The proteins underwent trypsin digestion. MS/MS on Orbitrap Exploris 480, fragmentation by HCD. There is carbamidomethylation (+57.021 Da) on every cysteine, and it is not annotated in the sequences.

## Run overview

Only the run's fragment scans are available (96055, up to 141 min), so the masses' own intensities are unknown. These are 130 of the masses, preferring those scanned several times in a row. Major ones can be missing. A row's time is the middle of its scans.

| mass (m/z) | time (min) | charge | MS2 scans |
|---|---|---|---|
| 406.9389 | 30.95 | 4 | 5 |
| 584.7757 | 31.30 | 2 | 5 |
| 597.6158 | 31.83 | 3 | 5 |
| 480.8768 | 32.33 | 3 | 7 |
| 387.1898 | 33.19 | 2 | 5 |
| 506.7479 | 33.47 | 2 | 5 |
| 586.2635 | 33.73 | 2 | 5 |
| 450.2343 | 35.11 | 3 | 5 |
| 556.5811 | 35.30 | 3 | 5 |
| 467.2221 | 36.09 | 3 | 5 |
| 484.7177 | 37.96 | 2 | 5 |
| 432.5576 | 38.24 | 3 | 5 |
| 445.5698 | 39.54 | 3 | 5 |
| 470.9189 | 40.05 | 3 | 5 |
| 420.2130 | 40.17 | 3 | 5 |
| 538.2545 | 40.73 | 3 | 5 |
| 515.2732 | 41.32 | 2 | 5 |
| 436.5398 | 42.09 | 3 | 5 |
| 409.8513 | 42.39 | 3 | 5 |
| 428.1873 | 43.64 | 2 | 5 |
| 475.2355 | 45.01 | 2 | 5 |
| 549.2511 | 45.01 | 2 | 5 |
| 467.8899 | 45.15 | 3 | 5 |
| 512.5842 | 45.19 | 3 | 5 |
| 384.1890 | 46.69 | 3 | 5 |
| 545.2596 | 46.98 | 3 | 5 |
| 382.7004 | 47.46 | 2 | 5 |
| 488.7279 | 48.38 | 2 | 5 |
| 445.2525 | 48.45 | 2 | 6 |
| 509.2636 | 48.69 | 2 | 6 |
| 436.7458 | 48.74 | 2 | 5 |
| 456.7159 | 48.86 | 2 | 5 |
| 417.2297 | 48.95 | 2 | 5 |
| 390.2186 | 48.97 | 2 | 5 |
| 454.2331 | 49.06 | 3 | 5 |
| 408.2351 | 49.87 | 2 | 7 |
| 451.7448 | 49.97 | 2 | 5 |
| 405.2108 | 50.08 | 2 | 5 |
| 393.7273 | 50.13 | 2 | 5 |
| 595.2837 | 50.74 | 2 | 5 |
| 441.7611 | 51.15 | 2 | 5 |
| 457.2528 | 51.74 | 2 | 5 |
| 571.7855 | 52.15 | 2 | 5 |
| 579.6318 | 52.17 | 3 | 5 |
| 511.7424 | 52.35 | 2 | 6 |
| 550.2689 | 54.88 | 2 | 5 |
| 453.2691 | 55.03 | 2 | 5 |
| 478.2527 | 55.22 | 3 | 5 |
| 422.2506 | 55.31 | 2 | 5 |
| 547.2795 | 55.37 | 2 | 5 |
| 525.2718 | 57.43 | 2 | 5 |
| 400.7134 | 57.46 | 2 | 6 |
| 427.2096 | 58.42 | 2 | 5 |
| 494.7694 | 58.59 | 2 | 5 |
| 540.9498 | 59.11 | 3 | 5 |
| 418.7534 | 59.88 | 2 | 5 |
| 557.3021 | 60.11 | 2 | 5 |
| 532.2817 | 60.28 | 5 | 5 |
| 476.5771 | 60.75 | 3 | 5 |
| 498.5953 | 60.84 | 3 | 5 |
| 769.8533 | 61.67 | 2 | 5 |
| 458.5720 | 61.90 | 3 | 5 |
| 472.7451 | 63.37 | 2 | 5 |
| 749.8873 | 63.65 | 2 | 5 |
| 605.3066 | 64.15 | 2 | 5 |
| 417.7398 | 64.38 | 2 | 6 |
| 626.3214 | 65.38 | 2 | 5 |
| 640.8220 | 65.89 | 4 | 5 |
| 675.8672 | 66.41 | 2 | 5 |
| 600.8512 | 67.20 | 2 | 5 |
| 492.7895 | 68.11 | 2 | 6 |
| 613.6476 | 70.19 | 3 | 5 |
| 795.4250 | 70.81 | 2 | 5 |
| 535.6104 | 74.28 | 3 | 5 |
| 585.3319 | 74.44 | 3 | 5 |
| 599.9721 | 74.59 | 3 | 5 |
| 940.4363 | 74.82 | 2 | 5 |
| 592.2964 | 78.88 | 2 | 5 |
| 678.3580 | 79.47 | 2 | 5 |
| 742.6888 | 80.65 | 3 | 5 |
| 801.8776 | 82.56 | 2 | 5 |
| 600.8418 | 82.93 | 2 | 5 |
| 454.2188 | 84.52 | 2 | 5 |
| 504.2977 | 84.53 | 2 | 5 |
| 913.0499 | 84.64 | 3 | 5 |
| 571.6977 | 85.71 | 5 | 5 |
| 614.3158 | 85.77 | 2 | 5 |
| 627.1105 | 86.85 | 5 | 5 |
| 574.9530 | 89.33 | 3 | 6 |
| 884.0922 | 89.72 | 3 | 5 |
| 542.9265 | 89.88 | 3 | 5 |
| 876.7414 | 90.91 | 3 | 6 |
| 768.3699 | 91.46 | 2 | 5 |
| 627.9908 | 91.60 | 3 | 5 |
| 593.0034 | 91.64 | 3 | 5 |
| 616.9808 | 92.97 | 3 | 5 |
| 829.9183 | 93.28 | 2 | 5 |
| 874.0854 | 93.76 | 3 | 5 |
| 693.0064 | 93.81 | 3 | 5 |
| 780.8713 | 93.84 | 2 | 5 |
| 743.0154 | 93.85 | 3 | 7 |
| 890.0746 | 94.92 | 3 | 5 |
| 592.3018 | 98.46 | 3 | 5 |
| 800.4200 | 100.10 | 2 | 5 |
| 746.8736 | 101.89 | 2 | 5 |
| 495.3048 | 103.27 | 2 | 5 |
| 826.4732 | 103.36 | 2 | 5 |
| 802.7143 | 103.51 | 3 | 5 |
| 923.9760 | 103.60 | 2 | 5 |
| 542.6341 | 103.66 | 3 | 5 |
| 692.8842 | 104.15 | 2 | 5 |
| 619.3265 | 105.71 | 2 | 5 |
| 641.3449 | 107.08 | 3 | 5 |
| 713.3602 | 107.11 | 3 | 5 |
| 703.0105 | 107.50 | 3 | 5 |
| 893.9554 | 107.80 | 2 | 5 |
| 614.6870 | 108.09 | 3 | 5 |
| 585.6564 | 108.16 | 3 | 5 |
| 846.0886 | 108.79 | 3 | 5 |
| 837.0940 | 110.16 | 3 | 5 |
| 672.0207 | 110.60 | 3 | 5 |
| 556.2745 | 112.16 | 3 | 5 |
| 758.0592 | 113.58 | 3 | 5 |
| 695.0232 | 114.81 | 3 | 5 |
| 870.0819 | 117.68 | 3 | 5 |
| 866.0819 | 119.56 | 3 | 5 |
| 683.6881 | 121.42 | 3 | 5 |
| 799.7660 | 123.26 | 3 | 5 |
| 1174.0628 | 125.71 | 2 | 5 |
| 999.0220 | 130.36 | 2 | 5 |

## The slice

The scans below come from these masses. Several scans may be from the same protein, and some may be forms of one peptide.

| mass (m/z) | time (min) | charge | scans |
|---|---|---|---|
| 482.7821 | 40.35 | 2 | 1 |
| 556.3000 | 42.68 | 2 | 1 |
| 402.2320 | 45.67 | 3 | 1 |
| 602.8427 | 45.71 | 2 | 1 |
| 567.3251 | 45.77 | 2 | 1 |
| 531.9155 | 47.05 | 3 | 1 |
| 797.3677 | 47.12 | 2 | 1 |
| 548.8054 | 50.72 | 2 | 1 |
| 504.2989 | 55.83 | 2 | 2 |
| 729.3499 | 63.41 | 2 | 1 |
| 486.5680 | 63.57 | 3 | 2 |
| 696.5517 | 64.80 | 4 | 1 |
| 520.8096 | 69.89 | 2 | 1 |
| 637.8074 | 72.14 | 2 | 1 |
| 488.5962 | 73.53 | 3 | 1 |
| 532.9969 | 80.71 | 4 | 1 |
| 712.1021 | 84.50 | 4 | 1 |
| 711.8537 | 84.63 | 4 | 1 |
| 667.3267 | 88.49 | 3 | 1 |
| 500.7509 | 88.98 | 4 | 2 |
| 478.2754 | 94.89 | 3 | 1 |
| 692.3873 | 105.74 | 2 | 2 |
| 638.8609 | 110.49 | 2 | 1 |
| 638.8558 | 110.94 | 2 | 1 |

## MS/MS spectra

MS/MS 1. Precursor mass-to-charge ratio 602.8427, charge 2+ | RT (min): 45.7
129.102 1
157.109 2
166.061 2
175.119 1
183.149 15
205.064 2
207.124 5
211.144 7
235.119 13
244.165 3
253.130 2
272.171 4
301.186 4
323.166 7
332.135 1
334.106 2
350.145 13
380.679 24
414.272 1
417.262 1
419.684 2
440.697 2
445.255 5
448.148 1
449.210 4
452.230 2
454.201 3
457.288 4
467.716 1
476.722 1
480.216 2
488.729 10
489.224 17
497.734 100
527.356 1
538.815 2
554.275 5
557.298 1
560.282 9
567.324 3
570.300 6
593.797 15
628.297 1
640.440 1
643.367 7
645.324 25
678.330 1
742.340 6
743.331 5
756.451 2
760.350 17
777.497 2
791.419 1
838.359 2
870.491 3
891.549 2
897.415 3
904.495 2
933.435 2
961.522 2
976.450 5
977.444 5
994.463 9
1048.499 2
Likeliest peptide: AGGQNHILLGPK [fairly confident, 90%]
From: Molybdopterin-containing oxidoreductase (RL1592, Q1MIX3, Rhizobium johnstonii)
Fragment annotation: y1-H2O at 129.102; y2 at 244.165; y3 at 301.186; y4 at 414.272; y5 at 527.356; y10++ at 538.815; y11++ at 567.324; y6 at 640.440; b7 at 678.330; y7 at 777.497; b8 at 791.419; y8 at 891.549; b9 at 904.495; b10 at 961.522
Another precursor seems to contribute: M[Oxidation]GENIWGRPK, charge 2, m/z 602.30; its peaks: b2 at 205.064; b3 at 334.106; b4 at 448.148; y4 at 457.288; y5 at 643.367; y6 at 756.451; y7 at 870.491

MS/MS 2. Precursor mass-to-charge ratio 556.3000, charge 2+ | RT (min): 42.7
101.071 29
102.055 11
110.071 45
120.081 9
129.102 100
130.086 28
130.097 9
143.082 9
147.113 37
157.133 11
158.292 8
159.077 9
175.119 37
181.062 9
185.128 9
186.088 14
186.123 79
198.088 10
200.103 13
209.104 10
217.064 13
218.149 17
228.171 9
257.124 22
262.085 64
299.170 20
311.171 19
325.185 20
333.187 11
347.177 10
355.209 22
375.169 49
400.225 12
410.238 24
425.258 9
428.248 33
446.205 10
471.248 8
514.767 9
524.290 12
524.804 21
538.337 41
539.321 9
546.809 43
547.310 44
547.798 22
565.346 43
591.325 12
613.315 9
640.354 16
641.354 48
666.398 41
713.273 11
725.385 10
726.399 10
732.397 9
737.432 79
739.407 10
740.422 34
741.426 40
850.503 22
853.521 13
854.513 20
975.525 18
Likeliest peptide: M[Oxidation]NIATPIHAK [confident, 99%]
From: Molybdopterin-containing oxidoreductase (RL1592, Q1MIX3, Rhizobium johnstonii)
Fragment annotation: Imm-H at 110.071; y1-H2O at 129.102; y1-NH3 at 130.086; y1 at 147.113; b2-CH4SO at 198.088; y2 at 218.149; b2 at 262.085; internal NIA at 299.170; b3-CH4SO at 311.171; y6-NH3++ at 325.185; a3 at 347.177; y3 at 355.209; b3 at 375.169; b4 at 446.205; y5 at 565.346; y6 at 666.398; y7 at 737.432; y8 at 850.503

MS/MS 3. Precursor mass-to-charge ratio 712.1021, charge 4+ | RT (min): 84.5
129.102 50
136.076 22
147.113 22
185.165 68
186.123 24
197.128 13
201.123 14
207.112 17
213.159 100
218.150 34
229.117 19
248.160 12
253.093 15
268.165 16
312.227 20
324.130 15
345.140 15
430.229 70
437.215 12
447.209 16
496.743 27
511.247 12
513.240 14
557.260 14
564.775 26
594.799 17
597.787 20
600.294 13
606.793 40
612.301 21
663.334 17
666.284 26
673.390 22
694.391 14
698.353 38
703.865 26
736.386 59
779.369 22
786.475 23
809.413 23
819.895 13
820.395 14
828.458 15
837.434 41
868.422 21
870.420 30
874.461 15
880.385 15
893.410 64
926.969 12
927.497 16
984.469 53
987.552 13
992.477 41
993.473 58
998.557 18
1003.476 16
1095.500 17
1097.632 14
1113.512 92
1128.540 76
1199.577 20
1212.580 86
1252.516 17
Likeliest peptide: AHVDGEGINVLTGADPVAPYGGAAVHDNK as its M+1 isotope [fairly confident, 90%]
From: Molybdopterin-containing oxidoreductase (RL1592, Q1MIX3, Rhizobium johnstonii)
Fragment annotation: y1-H2O at 129.102; Imm-Y at 136.076; y1 at 147.113; internal PVA at 268.165; internal TGAD at 345.140; b9++ at 447.209; b10++ at 496.743; y4 at 513.240; y11++ at 564.775; b12-H2O++ at 594.799; y12++ at 600.294; b7 at 666.284; y14++ at 698.353; b8 at 779.369; y17++ at 819.895; y17++ isotope at 820.395; y9 at 868.422; y18++ at 870.420; b9 at 893.410; y19++ at 926.969; b10 at 992.477; b10 isotope at 993.473; y11 at 1128.540; y12 at 1199.577

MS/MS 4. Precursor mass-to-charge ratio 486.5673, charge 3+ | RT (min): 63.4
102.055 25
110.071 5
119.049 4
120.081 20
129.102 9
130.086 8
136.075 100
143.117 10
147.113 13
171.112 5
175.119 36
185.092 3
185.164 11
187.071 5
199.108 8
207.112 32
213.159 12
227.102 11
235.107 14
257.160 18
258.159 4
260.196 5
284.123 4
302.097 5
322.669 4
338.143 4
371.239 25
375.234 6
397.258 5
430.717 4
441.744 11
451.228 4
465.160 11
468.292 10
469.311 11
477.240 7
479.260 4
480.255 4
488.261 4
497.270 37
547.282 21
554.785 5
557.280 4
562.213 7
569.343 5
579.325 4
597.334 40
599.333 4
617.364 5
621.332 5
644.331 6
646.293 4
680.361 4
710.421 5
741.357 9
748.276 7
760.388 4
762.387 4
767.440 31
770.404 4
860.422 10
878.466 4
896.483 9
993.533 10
Likeliest peptide: YADDPEGLEAHLK [confident, 99%]
From: Molybdopterin-containing oxidoreductase (RL1592, Q1MIX3, Rhizobium johnstonii)
Fragment annotation: Imm-E at 102.055; Imm-H at 110.071; y1-H2O at 129.102; y1-NH3 at 130.086; Imm-Y at 136.075; internal GL-CO at 143.117; y1 at 147.113; internal GL at 171.112; internal AD at 187.071; internal PE-CO at 199.108; a2 at 207.112; internal PE at 227.102; b2 at 235.107; y2 at 260.196; internal PEG at 284.123; internal ADD at 302.097; internal EAH at 338.143; y3 at 397.258; internal LEAH at 451.228; b4 at 465.160; y4 at 468.292; y9-H2O++ at 488.261; y9++ at 497.270; y10++ at 554.785; b5 at 562.213; y5-H2O at 579.325; y5 at 597.334; y6 at 710.421; b7 at 748.276; y7 at 767.440; y8-H2O at 878.466; y8 at 896.483; y9 at 993.533

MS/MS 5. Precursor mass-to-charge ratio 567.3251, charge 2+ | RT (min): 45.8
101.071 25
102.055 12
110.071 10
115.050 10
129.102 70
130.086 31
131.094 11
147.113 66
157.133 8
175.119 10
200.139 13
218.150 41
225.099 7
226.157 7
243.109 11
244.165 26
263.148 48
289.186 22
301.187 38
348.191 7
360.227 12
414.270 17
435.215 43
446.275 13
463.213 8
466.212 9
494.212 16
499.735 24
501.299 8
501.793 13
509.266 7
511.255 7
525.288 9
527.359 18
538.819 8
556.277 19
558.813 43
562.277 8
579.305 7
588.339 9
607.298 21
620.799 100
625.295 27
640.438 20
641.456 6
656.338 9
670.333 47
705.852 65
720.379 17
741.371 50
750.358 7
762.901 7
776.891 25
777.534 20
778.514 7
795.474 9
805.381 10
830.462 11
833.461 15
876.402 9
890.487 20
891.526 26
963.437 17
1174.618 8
Against scan 1, the neutral mass is about 71.04 Da lighter. The peaks in common include scan 1's y2, y3, y4, y5, y6 and y10++. Shifted by that mass: scan 1's b7 to 607.298 (b6 here), b8 to 720.379 (b7 here), b9 to 833.461 (b8 here), b10 to 890.487 (b9 here).
Likeliest peptide: GGQNHILLGPK [confident, 99%]
From: Molybdopterin-containing oxidoreductase (RL1592, Q1MIX3, Rhizobium johnstonii)
Fragment annotation: Imm-Q at 101.071; Imm-H at 110.071; b2 at 115.050; y1-H2O at 129.102; y1-NH3 at 130.086; y1 at 147.113; b3-H2O at 225.099; y2-H2O at 226.157; b3 at 243.109; y2 at 244.165; y3 at 301.187; y4 at 414.270; y8++ at 446.275; a5 at 466.212; b5 at 494.212; y9-NH3++ at 501.793; y5 at 527.359; y10++ at 538.819; parent-NH3++ at 558.813; b6 at 607.298; y6 at 640.438; b7 at 720.379; b8 at 833.461; b9 at 890.487

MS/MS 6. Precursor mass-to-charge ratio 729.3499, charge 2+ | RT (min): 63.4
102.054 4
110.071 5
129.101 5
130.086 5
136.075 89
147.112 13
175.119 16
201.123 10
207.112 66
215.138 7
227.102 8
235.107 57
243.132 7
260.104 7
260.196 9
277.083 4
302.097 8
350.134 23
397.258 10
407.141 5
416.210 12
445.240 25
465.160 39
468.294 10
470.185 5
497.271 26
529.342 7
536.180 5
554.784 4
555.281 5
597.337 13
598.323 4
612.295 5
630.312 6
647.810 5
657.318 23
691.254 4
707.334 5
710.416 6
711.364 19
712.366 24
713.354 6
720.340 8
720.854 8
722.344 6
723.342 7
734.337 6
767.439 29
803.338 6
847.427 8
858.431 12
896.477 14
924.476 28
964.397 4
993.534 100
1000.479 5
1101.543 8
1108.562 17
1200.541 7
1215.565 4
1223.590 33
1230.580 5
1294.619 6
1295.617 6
Same neutral mass as scan 4, in a different charge state and at about the same time. Shared peaks include that scan's y4, y5, y6, y7, y8, y9, y9++ and y10++.
Likeliest peptide: YADDPEGLEAHLK [confident, 99%]
From: Molybdopterin-containing oxidoreductase (RL1592, Q1MIX3, Rhizobium johnstonii)
Fragment annotation: Imm-E at 102.054; Imm-H at 110.071; y1-H2O at 129.101; y1-NH3 at 130.086; Imm-Y at 136.075; y1 at 147.112; a2 at 207.112; internal LE-CO at 215.138; internal PE at 227.102; b2 at 235.107; internal LE at 243.132; y2 at 260.196; internal ADD at 302.097; b3 at 350.134; y3 at 397.258; b4 at 465.160; y4 at 468.294; y9++ at 497.271; y10++ at 554.784; y10++ isotope at 555.281; y5 at 597.337; y11++ at 612.295; y12++ at 647.810; b6 at 691.254; y6 at 710.416; parent-H2O++ at 720.340; y7 at 767.439; y8 at 896.477; y9 at 993.534; y10 at 1108.562; y11 at 1223.590; y12 at 1294.619; y12 isotope at 1295.617
Another precursor seems to contribute: VCM[Oxidation]EPGIPDPNSK, charge 2, m/z 730.34; its peaks: b2 at 260.104; b3 at 407.141; y4 at 445.240; b4 at 536.180; y6 at 657.318; b7 at 803.338; y9 at 924.476

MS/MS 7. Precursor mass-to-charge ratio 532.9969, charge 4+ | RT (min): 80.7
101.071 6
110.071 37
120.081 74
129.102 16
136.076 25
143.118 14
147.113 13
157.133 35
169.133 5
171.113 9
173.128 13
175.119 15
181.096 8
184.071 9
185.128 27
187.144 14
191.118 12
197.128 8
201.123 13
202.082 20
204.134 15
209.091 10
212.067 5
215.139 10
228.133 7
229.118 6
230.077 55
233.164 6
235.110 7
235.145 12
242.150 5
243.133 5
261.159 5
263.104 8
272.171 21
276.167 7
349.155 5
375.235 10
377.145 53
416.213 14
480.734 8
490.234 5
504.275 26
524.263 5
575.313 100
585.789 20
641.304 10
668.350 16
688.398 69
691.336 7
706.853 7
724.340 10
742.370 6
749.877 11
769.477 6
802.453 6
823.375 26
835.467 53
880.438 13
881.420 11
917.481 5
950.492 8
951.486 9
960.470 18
Likeliest peptide: unknown

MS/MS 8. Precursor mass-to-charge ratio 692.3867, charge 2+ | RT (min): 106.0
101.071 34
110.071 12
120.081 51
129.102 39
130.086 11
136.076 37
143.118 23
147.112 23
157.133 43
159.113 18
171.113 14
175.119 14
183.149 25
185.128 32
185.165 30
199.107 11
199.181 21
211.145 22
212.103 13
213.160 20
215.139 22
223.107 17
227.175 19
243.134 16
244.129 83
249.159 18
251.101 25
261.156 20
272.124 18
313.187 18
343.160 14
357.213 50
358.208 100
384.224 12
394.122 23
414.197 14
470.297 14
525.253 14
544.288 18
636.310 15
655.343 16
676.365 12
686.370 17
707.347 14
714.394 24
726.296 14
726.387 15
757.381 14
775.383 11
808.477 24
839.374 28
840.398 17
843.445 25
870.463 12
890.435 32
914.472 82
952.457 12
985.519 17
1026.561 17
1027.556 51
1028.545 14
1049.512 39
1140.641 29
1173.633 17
Likeliest peptide: SGVLIAEGLWPNK [confident, 99%]
From: Molybdopterin-containing oxidoreductase (RL1592, Q1MIX3, Rhizobium johnstonii)
Fragment annotation: y1-H2O at 129.102; y1-NH3 at 130.086; y1 at 147.112; b3 at 244.129; y2 at 261.156; b4 at 357.213; y3 at 358.208; b5 at 470.297; y4 at 544.288; y6 at 714.394; y8 at 914.472; b10 at 1026.561; y9 at 1027.556; y10 at 1140.641
Another precursor seems to contribute: ALQAAEAAIANPLLDETSM[Oxidation]K, charge 3, m/z 691.69; its peaks: b2 at 185.128; b3 at 313.187; b4 at 384.224; b7 at 655.343; y6 at 726.296; y9 at 1049.512

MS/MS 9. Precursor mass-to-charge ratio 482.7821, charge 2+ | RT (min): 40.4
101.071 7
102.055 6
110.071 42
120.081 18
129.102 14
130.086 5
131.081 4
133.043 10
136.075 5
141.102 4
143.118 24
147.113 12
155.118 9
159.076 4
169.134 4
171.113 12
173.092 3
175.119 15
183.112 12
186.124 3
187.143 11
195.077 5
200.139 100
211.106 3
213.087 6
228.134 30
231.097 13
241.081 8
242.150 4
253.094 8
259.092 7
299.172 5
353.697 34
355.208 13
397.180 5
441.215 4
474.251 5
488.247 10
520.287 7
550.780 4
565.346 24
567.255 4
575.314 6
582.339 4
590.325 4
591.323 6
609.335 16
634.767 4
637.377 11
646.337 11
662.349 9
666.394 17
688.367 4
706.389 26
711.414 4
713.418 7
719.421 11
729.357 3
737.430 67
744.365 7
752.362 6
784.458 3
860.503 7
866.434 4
Compared with scan 2, this peptide measures about 147.04 Da lighter. Shared peaks include scan 2's y1, y3, y5, y6 and y7. Moved by the same mass: scan 2's b3 to 228.134 (b2 here), b4 to 299.172 (b3 here).
Likeliest peptide: NIATPIHAK [confident, 99%]
From: Molybdopterin-containing oxidoreductase (RL1592, Q1MIX3, Rhizobium johnstonii)
Fragment annotation: Imm-H at 110.071; y1-H2O at 129.102; y1-NH3 at 130.086; y1 at 147.113; internal AT at 173.092; a2 at 200.139; b2-NH3 at 211.106; b2 at 228.134; b3 at 299.172; y3 at 355.208; y5 at 565.346; y6 at 666.394; y7-H2O at 719.421; y7 at 737.430

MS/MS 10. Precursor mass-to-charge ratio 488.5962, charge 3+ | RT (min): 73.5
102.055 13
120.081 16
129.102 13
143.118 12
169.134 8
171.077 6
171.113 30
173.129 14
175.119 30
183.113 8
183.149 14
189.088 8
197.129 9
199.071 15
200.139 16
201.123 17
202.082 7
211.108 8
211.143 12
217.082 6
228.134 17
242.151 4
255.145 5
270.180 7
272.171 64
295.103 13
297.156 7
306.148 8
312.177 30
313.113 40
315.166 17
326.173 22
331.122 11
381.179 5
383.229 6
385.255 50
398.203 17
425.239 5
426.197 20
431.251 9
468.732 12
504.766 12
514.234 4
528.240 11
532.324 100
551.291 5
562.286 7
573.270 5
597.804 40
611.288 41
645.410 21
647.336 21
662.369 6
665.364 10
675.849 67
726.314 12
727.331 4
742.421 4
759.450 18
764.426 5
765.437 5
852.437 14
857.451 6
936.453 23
Likeliest peptide: LGVADRPGFGFTAR [confident, 99%]
From: Molybdopterin-containing oxidoreductase (RL1592, Q1MIX3, Rhizobium johnstonii)
Fragment annotation: Imm-F at 120.081; a2 at 143.118; b2 at 171.113; y1 at 175.119; b3 at 270.180; y5 at 551.291; y10++ at 562.286; y11++ at 597.804; y12++ at 647.336; y13++ at 675.849; y8 at 852.437
Another precursor seems to contribute: LNSIVPLDPSDHR, charge 3, m/z 488.26; its peaks: b2 at 228.134; y2 at 312.177; b3 at 315.166; y4 at 514.234; y5 at 611.288; y6 at 726.314; y8 at 936.453

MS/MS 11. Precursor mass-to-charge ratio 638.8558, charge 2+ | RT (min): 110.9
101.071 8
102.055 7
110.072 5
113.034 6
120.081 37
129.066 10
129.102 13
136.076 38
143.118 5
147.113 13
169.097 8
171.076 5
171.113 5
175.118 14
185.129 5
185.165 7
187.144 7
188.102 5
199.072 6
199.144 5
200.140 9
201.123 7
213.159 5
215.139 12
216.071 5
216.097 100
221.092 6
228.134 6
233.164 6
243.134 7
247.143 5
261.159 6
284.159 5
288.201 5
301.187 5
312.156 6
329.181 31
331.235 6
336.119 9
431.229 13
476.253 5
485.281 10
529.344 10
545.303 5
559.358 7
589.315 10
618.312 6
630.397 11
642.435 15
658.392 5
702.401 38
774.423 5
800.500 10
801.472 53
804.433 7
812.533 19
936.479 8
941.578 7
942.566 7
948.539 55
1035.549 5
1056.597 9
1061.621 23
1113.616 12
Likeliest peptide: TNLFVIEELAK [fairly confident, 90%]
From: Molybdopterin-containing oxidoreductase (RL1592, Q1MIX3, Rhizobium johnstonii)
Fragment annotation: Imm-E at 102.055; Imm-F at 120.081; y1-H2O at 129.102; y1 at 147.113; internal LA at 185.129; internal VI-CO at 185.165; a2 at 188.102; b2-NH3 at 199.072; y2-H2O at 200.140; y2-NH3 at 201.123; internal VI at 213.159; internal IE-CO at 215.139; b2 at 216.097; internal NL at 228.134; internal LF-CO at 233.164; internal IE at 243.134; internal FV at 247.143; internal LF at 261.159; a3 at 301.187; b3-NH3 at 312.156; b3 at 329.181; y3 at 331.235; b4 at 476.253; y5 at 589.315; y6 at 702.401; y7 at 801.472; y8 at 948.539; y9 at 1061.621

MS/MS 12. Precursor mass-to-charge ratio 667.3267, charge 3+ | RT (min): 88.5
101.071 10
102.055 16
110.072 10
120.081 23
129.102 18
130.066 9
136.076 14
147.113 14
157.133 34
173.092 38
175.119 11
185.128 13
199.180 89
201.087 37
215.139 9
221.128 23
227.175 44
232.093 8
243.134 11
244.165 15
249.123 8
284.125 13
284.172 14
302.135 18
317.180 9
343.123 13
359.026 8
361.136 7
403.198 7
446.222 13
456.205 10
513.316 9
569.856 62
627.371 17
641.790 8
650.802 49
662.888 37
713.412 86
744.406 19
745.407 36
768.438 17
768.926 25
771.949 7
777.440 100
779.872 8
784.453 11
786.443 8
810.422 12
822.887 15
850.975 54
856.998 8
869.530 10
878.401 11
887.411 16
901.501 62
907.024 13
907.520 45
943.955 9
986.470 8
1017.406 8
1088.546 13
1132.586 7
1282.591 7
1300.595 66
Likeliest peptide: ILESSGLPDYDHFLEHK [fairly confident, 90%]
From: Molybdopterin-containing oxidoreductase (RL1592, Q1MIX3, Rhizobium johnstonii)
Fragment annotation: Imm-E at 102.055; Imm-H at 110.072; Imm-F at 120.081; y1-H2O at 129.102; Imm-Y at 136.076; y1 at 147.113; a2 at 199.180; b2 at 227.175; internal SSG at 232.093; y2 at 284.172; internal ESSG at 361.136; y10-H2O++ at 641.790; y10++ at 650.802; y6 at 810.422; y14++ at 822.887; y15-H2O++ at 878.401; y15++ at 887.411; y16++ at 943.955; y10-H2O at 1282.591; y10 at 1300.595

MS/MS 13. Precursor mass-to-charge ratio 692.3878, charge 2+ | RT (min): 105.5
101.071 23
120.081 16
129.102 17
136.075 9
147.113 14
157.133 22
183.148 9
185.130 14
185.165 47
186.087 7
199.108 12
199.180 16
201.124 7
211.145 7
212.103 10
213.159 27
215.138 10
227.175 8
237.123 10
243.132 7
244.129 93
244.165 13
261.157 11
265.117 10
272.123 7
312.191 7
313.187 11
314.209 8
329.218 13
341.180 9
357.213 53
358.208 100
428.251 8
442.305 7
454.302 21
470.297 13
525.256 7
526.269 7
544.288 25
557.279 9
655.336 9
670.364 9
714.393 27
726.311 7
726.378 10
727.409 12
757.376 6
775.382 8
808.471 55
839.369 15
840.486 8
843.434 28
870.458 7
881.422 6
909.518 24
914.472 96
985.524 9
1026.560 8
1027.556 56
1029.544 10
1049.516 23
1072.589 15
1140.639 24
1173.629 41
Same precursor as scan 8 and at about the same time. The peaks in common include scan 8's y1, y2, y3, y4, y6, y8, y9 and y10.
Likeliest peptide: SGVLIAEGLWPNK [confident, 99%]
From: Molybdopterin-containing oxidoreductase (RL1592, Q1MIX3, Rhizobium johnstonii)
Fragment annotation: y1-H2O at 129.102; y1 at 147.113; internal VL-CO at 185.165; internal LI-CO at 199.180; internal PN at 212.103; internal VL at 213.159; internal LI at 227.175; b3 at 244.129; y2 at 261.157; a4 at 329.218; y3-NH3 at 341.180; b4 at 357.213; y3 at 358.208; a5 at 442.305; b5 at 470.297; y4 at 544.288; y6 at 714.393; b9 at 840.486; y7 at 843.434; y8 at 914.472; b10 at 1026.560; y9 at 1027.556; y10 at 1140.639
Another precursor seems to contribute: ALQAAEAAIANPLLDETSM[Oxidation]K, charge 3, m/z 691.69; its peaks: b2 at 185.130; b3 at 313.187; b7 at 655.336; b8 at 726.378; y9 at 1049.516

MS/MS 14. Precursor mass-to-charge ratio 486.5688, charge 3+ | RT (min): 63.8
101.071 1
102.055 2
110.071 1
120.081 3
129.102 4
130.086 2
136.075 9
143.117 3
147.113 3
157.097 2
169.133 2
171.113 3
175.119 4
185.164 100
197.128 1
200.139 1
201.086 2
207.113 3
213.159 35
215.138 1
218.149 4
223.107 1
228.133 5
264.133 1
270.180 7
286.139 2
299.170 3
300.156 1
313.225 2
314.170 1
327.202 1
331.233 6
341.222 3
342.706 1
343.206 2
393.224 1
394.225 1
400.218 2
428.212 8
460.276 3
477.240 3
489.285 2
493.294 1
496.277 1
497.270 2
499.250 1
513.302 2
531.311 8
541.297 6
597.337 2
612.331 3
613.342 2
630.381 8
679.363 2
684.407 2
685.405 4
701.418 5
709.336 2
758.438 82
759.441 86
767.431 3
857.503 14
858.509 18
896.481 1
Same neutral mass as scan 6, at another charge and at about the same time. Recurring here: scan 6's y1, y5, y7, y8 and y9++.
Likeliest peptide: YADDPEGLEAHLK [fairly confident, 90%]
From: Molybdopterin-containing oxidoreductase (RL1592, Q1MIX3, Rhizobium johnstonii)
Fragment annotation: Imm-E at 102.055; Imm-H at 110.071; y1-H2O at 129.102; y1-NH3 at 130.086; Imm-Y at 136.075; y1 at 147.113; a2 at 207.113; y5++ at 299.170; y9++ at 497.270; y5 at 597.337; y7 at 767.431; y8 at 896.481
Another precursor seems to contribute: IVGAVAEIAK, charge 2, m/z 485.80; its peaks: b2 at 213.159; y2 at 218.149; b3 at 270.180; y3 at 331.233; y4 at 460.276; y5 at 531.311; y6 at 630.381; y7 at 701.418; y8 at 758.438; y9 at 857.503

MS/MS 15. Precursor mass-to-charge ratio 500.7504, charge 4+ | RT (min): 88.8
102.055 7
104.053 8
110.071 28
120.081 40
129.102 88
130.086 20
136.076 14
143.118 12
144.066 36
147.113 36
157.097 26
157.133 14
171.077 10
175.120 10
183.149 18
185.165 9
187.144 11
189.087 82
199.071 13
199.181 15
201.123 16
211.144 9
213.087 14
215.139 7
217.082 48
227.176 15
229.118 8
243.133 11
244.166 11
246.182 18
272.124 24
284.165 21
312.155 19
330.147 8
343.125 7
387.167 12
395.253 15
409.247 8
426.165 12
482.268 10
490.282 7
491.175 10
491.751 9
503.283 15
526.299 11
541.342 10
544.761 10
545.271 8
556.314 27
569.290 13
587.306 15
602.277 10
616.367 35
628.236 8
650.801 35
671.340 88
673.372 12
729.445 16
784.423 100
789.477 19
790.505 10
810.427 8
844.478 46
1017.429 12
Same neutral mass as scan 12, in a different charge state and at about the same time. The peaks in common include scan 12's b2, y1, y6 and y10++.
Likeliest peptide: ILESSGLPDYDHFLEHK [confident, 99%]
From: Molybdopterin-containing oxidoreductase (RL1592, Q1MIX3, Rhizobium johnstonii)
Fragment annotation: Imm-E at 102.055; Imm-H at 110.071; Imm-F at 120.081; y1-H2O at 129.102; y1-NH3 at 130.086; Imm-Y at 136.076; y1 at 147.113; a2 at 199.181; b2 at 227.176; internal PDYD at 491.175; y4 at 526.299; y8++ at 544.761; b6-H2O at 569.290; b6 at 587.306; y9++ at 602.277; internal PDYDH at 628.236; y10++ at 650.801; y5 at 673.372; y6 at 810.427
Another precursor seems to contribute: DTLDFYVK, charge 2, m/z 500.75; its peaks: b2 at 217.082; y2 at 246.182; y3 at 409.247; y4 at 556.314; y5 at 671.340; y6 at 784.423

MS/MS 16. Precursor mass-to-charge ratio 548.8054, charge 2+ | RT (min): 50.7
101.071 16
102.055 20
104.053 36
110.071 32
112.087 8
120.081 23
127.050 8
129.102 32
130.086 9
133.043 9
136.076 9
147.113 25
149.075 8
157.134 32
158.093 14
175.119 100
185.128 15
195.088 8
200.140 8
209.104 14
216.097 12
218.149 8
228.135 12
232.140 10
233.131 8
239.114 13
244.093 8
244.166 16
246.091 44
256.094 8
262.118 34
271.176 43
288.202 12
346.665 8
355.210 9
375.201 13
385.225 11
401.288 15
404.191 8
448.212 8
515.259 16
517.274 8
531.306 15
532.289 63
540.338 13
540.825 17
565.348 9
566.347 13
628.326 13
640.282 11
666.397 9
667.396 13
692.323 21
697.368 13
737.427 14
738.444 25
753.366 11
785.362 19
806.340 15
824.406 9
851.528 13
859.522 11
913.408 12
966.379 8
Likeliest peptide: MNIATPIHAK as its M+1 isotope [fairly confident, 95%]
From: Molybdopterin-containing oxidoreductase (RL1592, Q1MIX3, Rhizobium johnstonii)
Fragment annotation: Imm-M at 104.053; Imm-H at 110.071; y1-H2O at 129.102; y1-NH3 at 130.086; y1 at 147.113; y2-H2O at 200.140; y2 at 218.149; b2 at 246.091; y3 at 355.210; y5 at 565.348; y5 isotope at 566.347; y6 at 666.397; y6 isotope at 667.396; y7 at 737.427

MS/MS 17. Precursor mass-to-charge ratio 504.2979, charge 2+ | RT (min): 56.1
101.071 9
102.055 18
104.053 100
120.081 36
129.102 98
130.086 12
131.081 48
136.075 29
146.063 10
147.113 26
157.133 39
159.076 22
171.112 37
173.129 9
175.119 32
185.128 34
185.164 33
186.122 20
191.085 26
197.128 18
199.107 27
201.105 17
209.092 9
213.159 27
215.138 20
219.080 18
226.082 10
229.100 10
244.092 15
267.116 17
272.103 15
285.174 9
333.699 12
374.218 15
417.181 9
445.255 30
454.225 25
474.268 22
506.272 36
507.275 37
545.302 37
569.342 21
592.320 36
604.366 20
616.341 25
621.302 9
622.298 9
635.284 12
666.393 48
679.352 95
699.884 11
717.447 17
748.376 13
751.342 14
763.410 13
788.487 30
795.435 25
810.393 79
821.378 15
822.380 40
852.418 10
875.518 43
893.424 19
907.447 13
Likeliest peptide: LVEPPPTVR [leaning, 65%] / other [doubtful, 35%]
From: Molybdopterin-containing oxidoreductase (RL1592, Q1MIX3, Rhizobium johnstonii), if the peptide is right
Fragment annotation: Imm-E at 102.055; y1 at 175.119; a2 at 185.164; b2 at 213.159; y5++ at 285.174; y6++ at 333.699; y5 at 569.342; y6 at 666.393; y7 at 795.435
Another precursor seems to contribute: TPMSFAGAAR, charge 2, m/z 504.75; its peaks: b2 at 199.107; b4 at 417.181; y5 at 445.255; y6 at 592.320; b6 at 635.284; y7 at 679.352; y8 at 810.393; y9 at 907.447

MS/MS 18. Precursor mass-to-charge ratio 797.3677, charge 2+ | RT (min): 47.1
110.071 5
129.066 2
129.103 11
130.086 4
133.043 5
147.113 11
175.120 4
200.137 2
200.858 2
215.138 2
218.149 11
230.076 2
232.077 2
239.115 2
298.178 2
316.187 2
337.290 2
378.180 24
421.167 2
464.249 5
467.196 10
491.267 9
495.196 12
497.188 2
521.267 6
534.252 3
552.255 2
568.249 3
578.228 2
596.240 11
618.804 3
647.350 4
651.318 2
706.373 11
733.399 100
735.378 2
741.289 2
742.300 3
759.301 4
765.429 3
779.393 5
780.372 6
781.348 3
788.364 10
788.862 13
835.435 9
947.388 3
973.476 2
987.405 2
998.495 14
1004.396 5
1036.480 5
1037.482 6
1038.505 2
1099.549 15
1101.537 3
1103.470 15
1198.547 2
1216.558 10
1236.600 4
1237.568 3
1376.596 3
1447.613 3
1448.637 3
Likeliest peptide: GANDHTYTSGVICAK [confident, 99%]
From: Molybdopterin-containing oxidoreductase (RL1592, Q1MIX3, Rhizobium johnstonii)
Fragment annotation: Imm-H at 110.071; b2 at 129.066; y1-H2O at 129.103; y1-NH3 at 130.086; Imm-C(cam) at 133.043; y1 at 147.113; y2-H2O at 200.137; y2 at 218.149; internal ND at 230.076; internal HT at 239.115; y3 at 378.180; a5 at 467.196; y4 at 491.267; b5 at 495.196; a6 at 568.249; b6-H2O at 578.228; b6 at 596.240; y11++ at 618.804; y6 at 647.350; b7-H2O at 741.289; b7 at 759.301; parent-H2O++ at 788.364; parent-NH3++ at 788.862; y8 at 835.435; b9 at 947.388; y9 at 998.495; b10 at 1004.396; y10 at 1099.549; b11 at 1103.470; b12-H2O at 1198.547; b12 at 1216.558; y11 at 1236.600; b13 at 1376.596; b14 at 1447.613; y13-NH3 at 1448.637

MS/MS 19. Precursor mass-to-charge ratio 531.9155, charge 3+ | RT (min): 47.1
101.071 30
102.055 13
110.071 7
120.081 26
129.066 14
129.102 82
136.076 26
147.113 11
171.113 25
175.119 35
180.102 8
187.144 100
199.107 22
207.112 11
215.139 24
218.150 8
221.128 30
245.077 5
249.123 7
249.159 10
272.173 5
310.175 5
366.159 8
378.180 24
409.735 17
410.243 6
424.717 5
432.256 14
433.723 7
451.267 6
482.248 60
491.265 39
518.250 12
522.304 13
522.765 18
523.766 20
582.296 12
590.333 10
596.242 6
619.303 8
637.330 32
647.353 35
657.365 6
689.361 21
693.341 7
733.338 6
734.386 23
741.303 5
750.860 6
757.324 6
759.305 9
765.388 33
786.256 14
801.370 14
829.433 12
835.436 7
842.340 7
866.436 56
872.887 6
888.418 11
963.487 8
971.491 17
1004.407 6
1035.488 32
The same neutral mass as scan 18, in a different charge state and at about the same time. Shared peaks include scan 18's b7, b10, y1, y2, y3, y4, y6 and y8.
Likeliest peptide: GANDHTYTSGVICAK [confident, 99%]
From: Molybdopterin-containing oxidoreductase (RL1592, Q1MIX3, Rhizobium johnstonii)
Fragment annotation: a2 at 101.071; Imm-H at 110.071; b2 at 129.066; y1-H2O at 129.102; Imm-Y at 136.076; y1 at 147.113; y2 at 218.150; y3 at 378.180; y4 at 491.265; y5 at 590.333; b6 at 596.242; y6 at 647.353; y13++ at 733.338; y7 at 734.386; b7 at 759.305; y8 at 835.436; b8-H2O at 842.340; b10 at 1004.407
Another precursor seems to contribute: TPTQDAYIR, charge 2, m/z 532.77; its peaks: y1 at 175.119; b2 at 199.107; y3 at 451.267; y4 at 522.304; y5 at 637.330; y6 at 765.388; y7 at 866.436; y8 at 963.487

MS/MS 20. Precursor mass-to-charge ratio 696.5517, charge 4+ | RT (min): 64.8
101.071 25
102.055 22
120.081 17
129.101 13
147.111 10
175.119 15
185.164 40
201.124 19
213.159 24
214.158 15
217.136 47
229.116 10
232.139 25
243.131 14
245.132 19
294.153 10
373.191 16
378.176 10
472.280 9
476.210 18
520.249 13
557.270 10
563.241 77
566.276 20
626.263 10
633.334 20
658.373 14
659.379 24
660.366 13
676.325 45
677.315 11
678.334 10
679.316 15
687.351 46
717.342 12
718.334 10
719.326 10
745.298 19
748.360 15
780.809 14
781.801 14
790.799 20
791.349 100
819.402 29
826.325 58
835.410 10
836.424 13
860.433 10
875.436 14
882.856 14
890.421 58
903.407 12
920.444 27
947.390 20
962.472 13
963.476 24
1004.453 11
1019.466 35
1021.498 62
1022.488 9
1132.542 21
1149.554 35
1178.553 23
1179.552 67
Likeliest peptide: VGHTACPHDCPSTCALEVDISEDGR [confident, 99%]
From: Molybdopterin-containing oxidoreductase (RL1592, Q1MIX3, Rhizobium johnstonii)
Fragment annotation: Imm-E at 102.055; a2 at 129.101; y1 at 175.119; y2 at 232.139; b3 at 294.153; y4 at 476.210; y5 at 563.241; b6 at 626.263; y6 at 676.325; b14-H2O++ at 781.801; b14++ at 790.799; y7 at 791.349; b15++ at 826.325; b16++ at 882.856; y8 at 890.421; b17++ at 947.390; y9 at 1019.466; y10 at 1132.542
Another precursor seems to contribute: MIQTTADLAAACK, charge 2, m/z 697.34; its peaks: y1 at 147.111; b2 at 245.132; b3 at 373.191; y6 at 633.334; y7 at 748.360; y8 at 819.402; y9 at 920.444; y10 at 1021.498; y11 at 1149.554

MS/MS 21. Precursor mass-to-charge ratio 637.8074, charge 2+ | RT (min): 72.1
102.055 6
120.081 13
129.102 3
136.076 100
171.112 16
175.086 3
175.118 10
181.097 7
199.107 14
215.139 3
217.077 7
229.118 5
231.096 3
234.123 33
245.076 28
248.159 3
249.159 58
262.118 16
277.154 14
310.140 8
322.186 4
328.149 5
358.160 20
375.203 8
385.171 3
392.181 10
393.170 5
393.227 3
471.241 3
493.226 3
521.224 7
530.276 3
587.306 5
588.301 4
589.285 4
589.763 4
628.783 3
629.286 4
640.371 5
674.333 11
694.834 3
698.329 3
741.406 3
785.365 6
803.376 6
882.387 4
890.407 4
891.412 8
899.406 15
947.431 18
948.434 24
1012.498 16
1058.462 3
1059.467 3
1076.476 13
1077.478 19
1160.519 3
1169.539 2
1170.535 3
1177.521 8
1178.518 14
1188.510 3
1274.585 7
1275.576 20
Likeliest peptide: NFLNSSFSETK as its M+1 isotope [fairly confident, 85%] / other [doubtful, 15%]
From: Molybdopterin-containing oxidoreductase (RL1592, Q1MIX3, Rhizobium johnstonii)
Fragment annotation: Imm-E at 102.055; Imm-F at 120.081; y1-H2O at 129.102; a2 at 234.123; y2 at 248.159; b2 at 262.118; b3 at 375.203; b4-H2O at 471.241; parent-NH3++ at 628.783; parent-NH3++ isotope at 629.286; y6 at 698.329; y7 at 785.365; y8-NH3 at 882.387; y8 at 899.406; y9 at 1012.498

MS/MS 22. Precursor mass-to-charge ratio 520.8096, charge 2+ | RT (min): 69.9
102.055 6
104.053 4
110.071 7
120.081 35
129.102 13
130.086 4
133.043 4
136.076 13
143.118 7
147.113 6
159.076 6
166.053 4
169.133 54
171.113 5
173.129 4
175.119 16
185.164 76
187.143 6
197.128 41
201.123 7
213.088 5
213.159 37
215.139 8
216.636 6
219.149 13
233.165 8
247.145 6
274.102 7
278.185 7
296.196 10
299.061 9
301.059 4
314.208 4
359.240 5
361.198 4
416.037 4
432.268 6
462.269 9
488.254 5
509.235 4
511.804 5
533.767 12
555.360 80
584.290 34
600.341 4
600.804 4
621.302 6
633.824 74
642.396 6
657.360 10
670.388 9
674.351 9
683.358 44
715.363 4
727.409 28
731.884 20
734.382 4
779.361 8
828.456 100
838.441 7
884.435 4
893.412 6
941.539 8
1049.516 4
Likeliest peptide: VLTGDPVALR [confident, 99%]
From: Molybdopterin-containing oxidoreductase (RL1592, Q1MIX3, Rhizobium johnstonii)
Fragment annotation: internal VA-CO at 143.118; internal TG at 159.076; internal PV-CO at 169.133; internal VA at 171.113; y1 at 175.119; a2 at 185.164; internal LT-CO at 187.143; internal PV at 197.128; internal DP at 213.088; b2 at 213.159; internal LT at 215.139; internal TGD at 274.102; y5++ at 278.185; b3-H2O at 296.196; b3 at 314.208; y3 at 359.240; y9-H2O++ at 462.269; parent-H2O++ at 511.804; y5 at 555.360; y6 at 670.388; y7 at 727.409; y8 at 828.456; y9 at 941.539

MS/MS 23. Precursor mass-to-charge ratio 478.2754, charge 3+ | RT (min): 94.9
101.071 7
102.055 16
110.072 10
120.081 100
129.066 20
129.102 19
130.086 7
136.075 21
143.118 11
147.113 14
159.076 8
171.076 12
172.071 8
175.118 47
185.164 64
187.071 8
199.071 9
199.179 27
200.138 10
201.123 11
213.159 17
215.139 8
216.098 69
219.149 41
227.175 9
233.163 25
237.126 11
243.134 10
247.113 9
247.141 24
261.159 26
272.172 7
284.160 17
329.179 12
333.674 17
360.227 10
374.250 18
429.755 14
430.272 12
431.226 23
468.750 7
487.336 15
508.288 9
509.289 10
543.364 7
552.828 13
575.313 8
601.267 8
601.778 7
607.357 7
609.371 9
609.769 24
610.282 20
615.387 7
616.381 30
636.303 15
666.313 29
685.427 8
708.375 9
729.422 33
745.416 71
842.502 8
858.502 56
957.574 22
Against scan 11, this peptide measures about 156.11 Da heavier. The peaks in common include that scan's b2 and b3. Moved by the same mass: scan 11's y3 to 487.336 (y4 here), y5 to 745.416 (y6 here), y6 to 858.502 (y7 here), y7 to 957.574 (y8 here).
Likeliest peptide: TNLFVIEELAKR [confident, 99%]
From: Molybdopterin-containing oxidoreductase (RL1592, Q1MIX3, Rhizobium johnstonii)
Fragment annotation: Imm-E at 102.055; Imm-F at 120.081; y1 at 175.118; b2-NH3 at 199.071; b2 at 216.098; b3 at 329.179; internal LFV at 360.227; y3 at 374.250; y7++ at 429.755; y4 at 487.336; y9++ at 552.828; b5 at 575.313; y10++ at 609.371; y5 at 616.381; y6 at 745.416; y7 at 858.502; y8 at 957.574

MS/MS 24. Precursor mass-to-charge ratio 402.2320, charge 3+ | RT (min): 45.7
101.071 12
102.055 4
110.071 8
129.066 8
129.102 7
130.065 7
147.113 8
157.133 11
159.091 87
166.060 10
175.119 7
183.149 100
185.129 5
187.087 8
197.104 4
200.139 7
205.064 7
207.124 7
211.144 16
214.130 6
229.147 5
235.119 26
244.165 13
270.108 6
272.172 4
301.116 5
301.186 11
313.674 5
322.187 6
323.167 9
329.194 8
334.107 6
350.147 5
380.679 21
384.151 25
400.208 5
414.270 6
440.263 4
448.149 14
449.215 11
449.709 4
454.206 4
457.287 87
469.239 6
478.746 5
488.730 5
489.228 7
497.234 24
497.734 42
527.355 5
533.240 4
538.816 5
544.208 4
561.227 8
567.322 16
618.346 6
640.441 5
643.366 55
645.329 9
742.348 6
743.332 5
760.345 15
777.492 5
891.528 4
Same neutral mass as scan 1, at another charge and at about the same time. The peaks in common include scan 1's y2, y3, y4, y5, y6, y7, y10++ and y11++.
Likeliest peptide: AGGQNHILLGPK [fairly confident, 90%]
From: Molybdopterin-containing oxidoreductase (RL1592, Q1MIX3, Rhizobium johnstonii)
Fragment annotation: a2 at 101.071; Imm-H at 110.071; b2 at 129.066; y1-H2O at 129.102; y1 at 147.113; y2 at 244.165; y3 at 301.186; y4 at 414.270; y5 at 527.355; y10++ at 538.816; y11++ at 567.322; y6 at 640.441; y7 at 777.492; y8 at 891.528
Another precursor seems to contribute: M[Oxidation]GENIWGRPK, charge 3, m/z 401.87; its peaks: b2 at 205.064; b3 at 334.107; b4 at 448.149; y4 at 457.287; y5 at 643.366

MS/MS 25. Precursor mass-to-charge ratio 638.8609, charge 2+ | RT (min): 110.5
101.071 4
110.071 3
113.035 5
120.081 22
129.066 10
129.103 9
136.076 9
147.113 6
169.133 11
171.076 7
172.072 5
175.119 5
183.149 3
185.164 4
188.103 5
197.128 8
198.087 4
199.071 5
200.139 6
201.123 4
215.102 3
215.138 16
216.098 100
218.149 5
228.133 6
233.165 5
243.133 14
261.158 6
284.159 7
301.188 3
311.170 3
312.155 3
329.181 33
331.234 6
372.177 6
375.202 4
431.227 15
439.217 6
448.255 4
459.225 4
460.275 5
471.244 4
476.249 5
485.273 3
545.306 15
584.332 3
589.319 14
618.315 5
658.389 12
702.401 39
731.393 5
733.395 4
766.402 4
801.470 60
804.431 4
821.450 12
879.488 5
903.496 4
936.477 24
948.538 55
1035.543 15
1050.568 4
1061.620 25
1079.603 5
The same precursor as scan 11 and at about the same time. Shared peaks include scan 11's b4, y1, y3, y5, y6, y7, y8 and y9.
Likeliest peptide: TNLFVIEELAK [confident, 99%]
From: Molybdopterin-containing oxidoreductase (RL1592, Q1MIX3, Rhizobium johnstonii)
Fragment annotation: Imm-F at 120.081; y1-H2O at 129.103; y1 at 147.113; a2 at 188.103; b2-H2O at 198.087; b2-NH3 at 199.071; y2-H2O at 200.139; y2-NH3 at 201.123; b2 at 216.098; y2 at 218.149; internal NL at 228.133; internal LF-CO at 233.165; internal LF at 261.158; a3 at 301.188; b3-H2O at 311.170; b3-NH3 at 312.155; b3 at 329.181; y3 at 331.234; internal IEE at 372.177; internal NLF at 375.202; a4 at 448.255; b4-NH3 at 459.225; y4 at 460.275; internal VIEE at 471.244; b4 at 476.249; y5 at 589.319; y6 at 702.401; y7 at 801.470; y8 at 948.538; y9 at 1061.620
Another precursor seems to contribute: ELVDYLAEVAR, charge 2, m/z 639.34; its peaks: y1 at 175.119; b2 at 243.133; y5 at 545.306; y6 at 658.389; y7 at 821.450; y8 at 936.477; y9 at 1035.543

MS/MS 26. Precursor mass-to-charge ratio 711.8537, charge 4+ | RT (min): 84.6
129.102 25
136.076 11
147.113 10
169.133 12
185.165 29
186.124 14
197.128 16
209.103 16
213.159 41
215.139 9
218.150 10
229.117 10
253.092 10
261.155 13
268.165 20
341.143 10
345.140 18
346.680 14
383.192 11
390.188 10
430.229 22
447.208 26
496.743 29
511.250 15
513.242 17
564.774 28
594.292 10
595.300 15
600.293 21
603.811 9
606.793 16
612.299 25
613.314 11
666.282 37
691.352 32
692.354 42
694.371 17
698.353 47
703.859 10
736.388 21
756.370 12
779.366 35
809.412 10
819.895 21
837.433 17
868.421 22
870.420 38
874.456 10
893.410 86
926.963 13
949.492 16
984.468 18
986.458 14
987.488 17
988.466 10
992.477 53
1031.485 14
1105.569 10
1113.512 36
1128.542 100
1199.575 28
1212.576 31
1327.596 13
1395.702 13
Likeliest peptide: AHVDGEGINVLTGADPVAPYGGAAVHDNK [confident, 99%]
From: Molybdopterin-containing oxidoreductase (RL1592, Q1MIX3, Rhizobium johnstonii)
Fragment annotation: y1-H2O at 129.102; Imm-Y at 136.076; y1 at 147.113; internal PV-CO at 169.133; internal VL-CO at 185.165; internal PV at 197.128; b2 at 209.103; internal VL at 213.159; internal LT at 215.139; internal HD at 253.092; y2 at 261.155; internal PVA at 268.165; internal GADP at 341.143; internal TGAD at 345.140; internal ADPV at 383.192; b8++ at 390.188; b9++ at 447.208; b10++ at 496.743; y4 at 513.242; y11++ at 564.774; b12-NH3++ at 595.300; y12++ at 600.293; b12++ at 603.811; b7 at 666.282; y14++ at 698.353; b8 at 779.366; y17++ at 819.895; y9 at 868.421; y18++ at 870.420; b9 at 893.410; y19++ at 926.963; b10 at 992.477; y10 at 1031.485; b11 at 1105.569; y11 at 1128.542; y12 at 1199.575; y14 at 1395.702

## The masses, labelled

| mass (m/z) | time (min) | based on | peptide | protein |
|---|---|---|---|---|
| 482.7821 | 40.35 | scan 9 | NIATPIHAK | Molybdopterin-containing oxidoreductase (Q1MIX3) |
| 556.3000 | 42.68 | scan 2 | M[Oxidation]NIATPIHAK | Molybdopterin-containing oxidoreductase (Q1MIX3) |
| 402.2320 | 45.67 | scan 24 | AGGQNHILLGPK | Molybdopterin-containing oxidoreductase (Q1MIX3) |
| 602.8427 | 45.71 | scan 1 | AGGQNHILLGPK | Molybdopterin-containing oxidoreductase (Q1MIX3) |
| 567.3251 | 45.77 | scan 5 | GGQNHILLGPK | Molybdopterin-containing oxidoreductase (Q1MIX3) |
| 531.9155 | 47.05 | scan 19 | GANDHTYTSGVICAK | Molybdopterin-containing oxidoreductase (Q1MIX3) |
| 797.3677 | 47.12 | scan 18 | GANDHTYTSGVICAK | Molybdopterin-containing oxidoreductase (Q1MIX3) |
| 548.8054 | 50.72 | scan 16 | MNIATPIHAK as its M+1 isotope | Molybdopterin-containing oxidoreductase (Q1MIX3) |
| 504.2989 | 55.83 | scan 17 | LVEPPPTVR (uncertain) | Molybdopterin-containing oxidoreductase (Q1MIX3), if the peptide is right |
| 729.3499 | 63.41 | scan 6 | YADDPEGLEAHLK | Molybdopterin-containing oxidoreductase (Q1MIX3) |
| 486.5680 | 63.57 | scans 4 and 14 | YADDPEGLEAHLK | Molybdopterin-containing oxidoreductase (Q1MIX3) |
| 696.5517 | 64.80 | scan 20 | VGHTACPHDCPSTCALEVDISEDGR | Molybdopterin-containing oxidoreductase (Q1MIX3) |
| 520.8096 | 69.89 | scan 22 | VLTGDPVALR | Molybdopterin-containing oxidoreductase (Q1MIX3) |
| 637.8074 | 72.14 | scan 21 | NFLNSSFSETK as its M+1 isotope | Molybdopterin-containing oxidoreductase (Q1MIX3) |
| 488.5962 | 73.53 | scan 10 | LGVADRPGFGFTAR | Molybdopterin-containing oxidoreductase (Q1MIX3) |
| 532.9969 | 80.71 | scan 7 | not assigned | - |
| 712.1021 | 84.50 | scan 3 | AHVDGEGINVLTGADPVAPYGGAAVHDNK as its M+1 isotope | Molybdopterin-containing oxidoreductase (Q1MIX3) |
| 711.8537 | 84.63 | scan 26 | AHVDGEGINVLTGADPVAPYGGAAVHDNK | Molybdopterin-containing oxidoreductase (Q1MIX3) |
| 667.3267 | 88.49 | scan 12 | ILESSGLPDYDHFLEHK | Molybdopterin-containing oxidoreductase (Q1MIX3) |
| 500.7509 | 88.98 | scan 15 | ILESSGLPDYDHFLEHK | Molybdopterin-containing oxidoreductase (Q1MIX3) |
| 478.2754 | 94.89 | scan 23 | TNLFVIEELAKR | Molybdopterin-containing oxidoreductase (Q1MIX3) |
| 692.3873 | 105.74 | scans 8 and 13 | SGVLIAEGLWPNK | Molybdopterin-containing oxidoreductase (Q1MIX3) |
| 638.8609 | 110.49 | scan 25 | TNLFVIEELAK | Molybdopterin-containing oxidoreductase (Q1MIX3) |
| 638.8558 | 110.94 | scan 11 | TNLFVIEELAK | Molybdopterin-containing oxidoreductase (Q1MIX3) |

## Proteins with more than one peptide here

- Scans 1, 2, 3, 4, 5, 6, 8, 9, 10, 11, 12, 13, 14, 15, 16, 18, 19, 20, 21, 22, 23, 24, 25 and 26: 15 peptides of Molybdopterin-containing oxidoreductase (RL1592, Q1MIX3, Rhizobium johnstonii). These scans cover residues 1-10, 18-42, 48-62, 261-273, 378-387, 455-466, 476-501, 507-523, 603-613 and 663-704 of its 712 residues. Scan 17 may belong here too.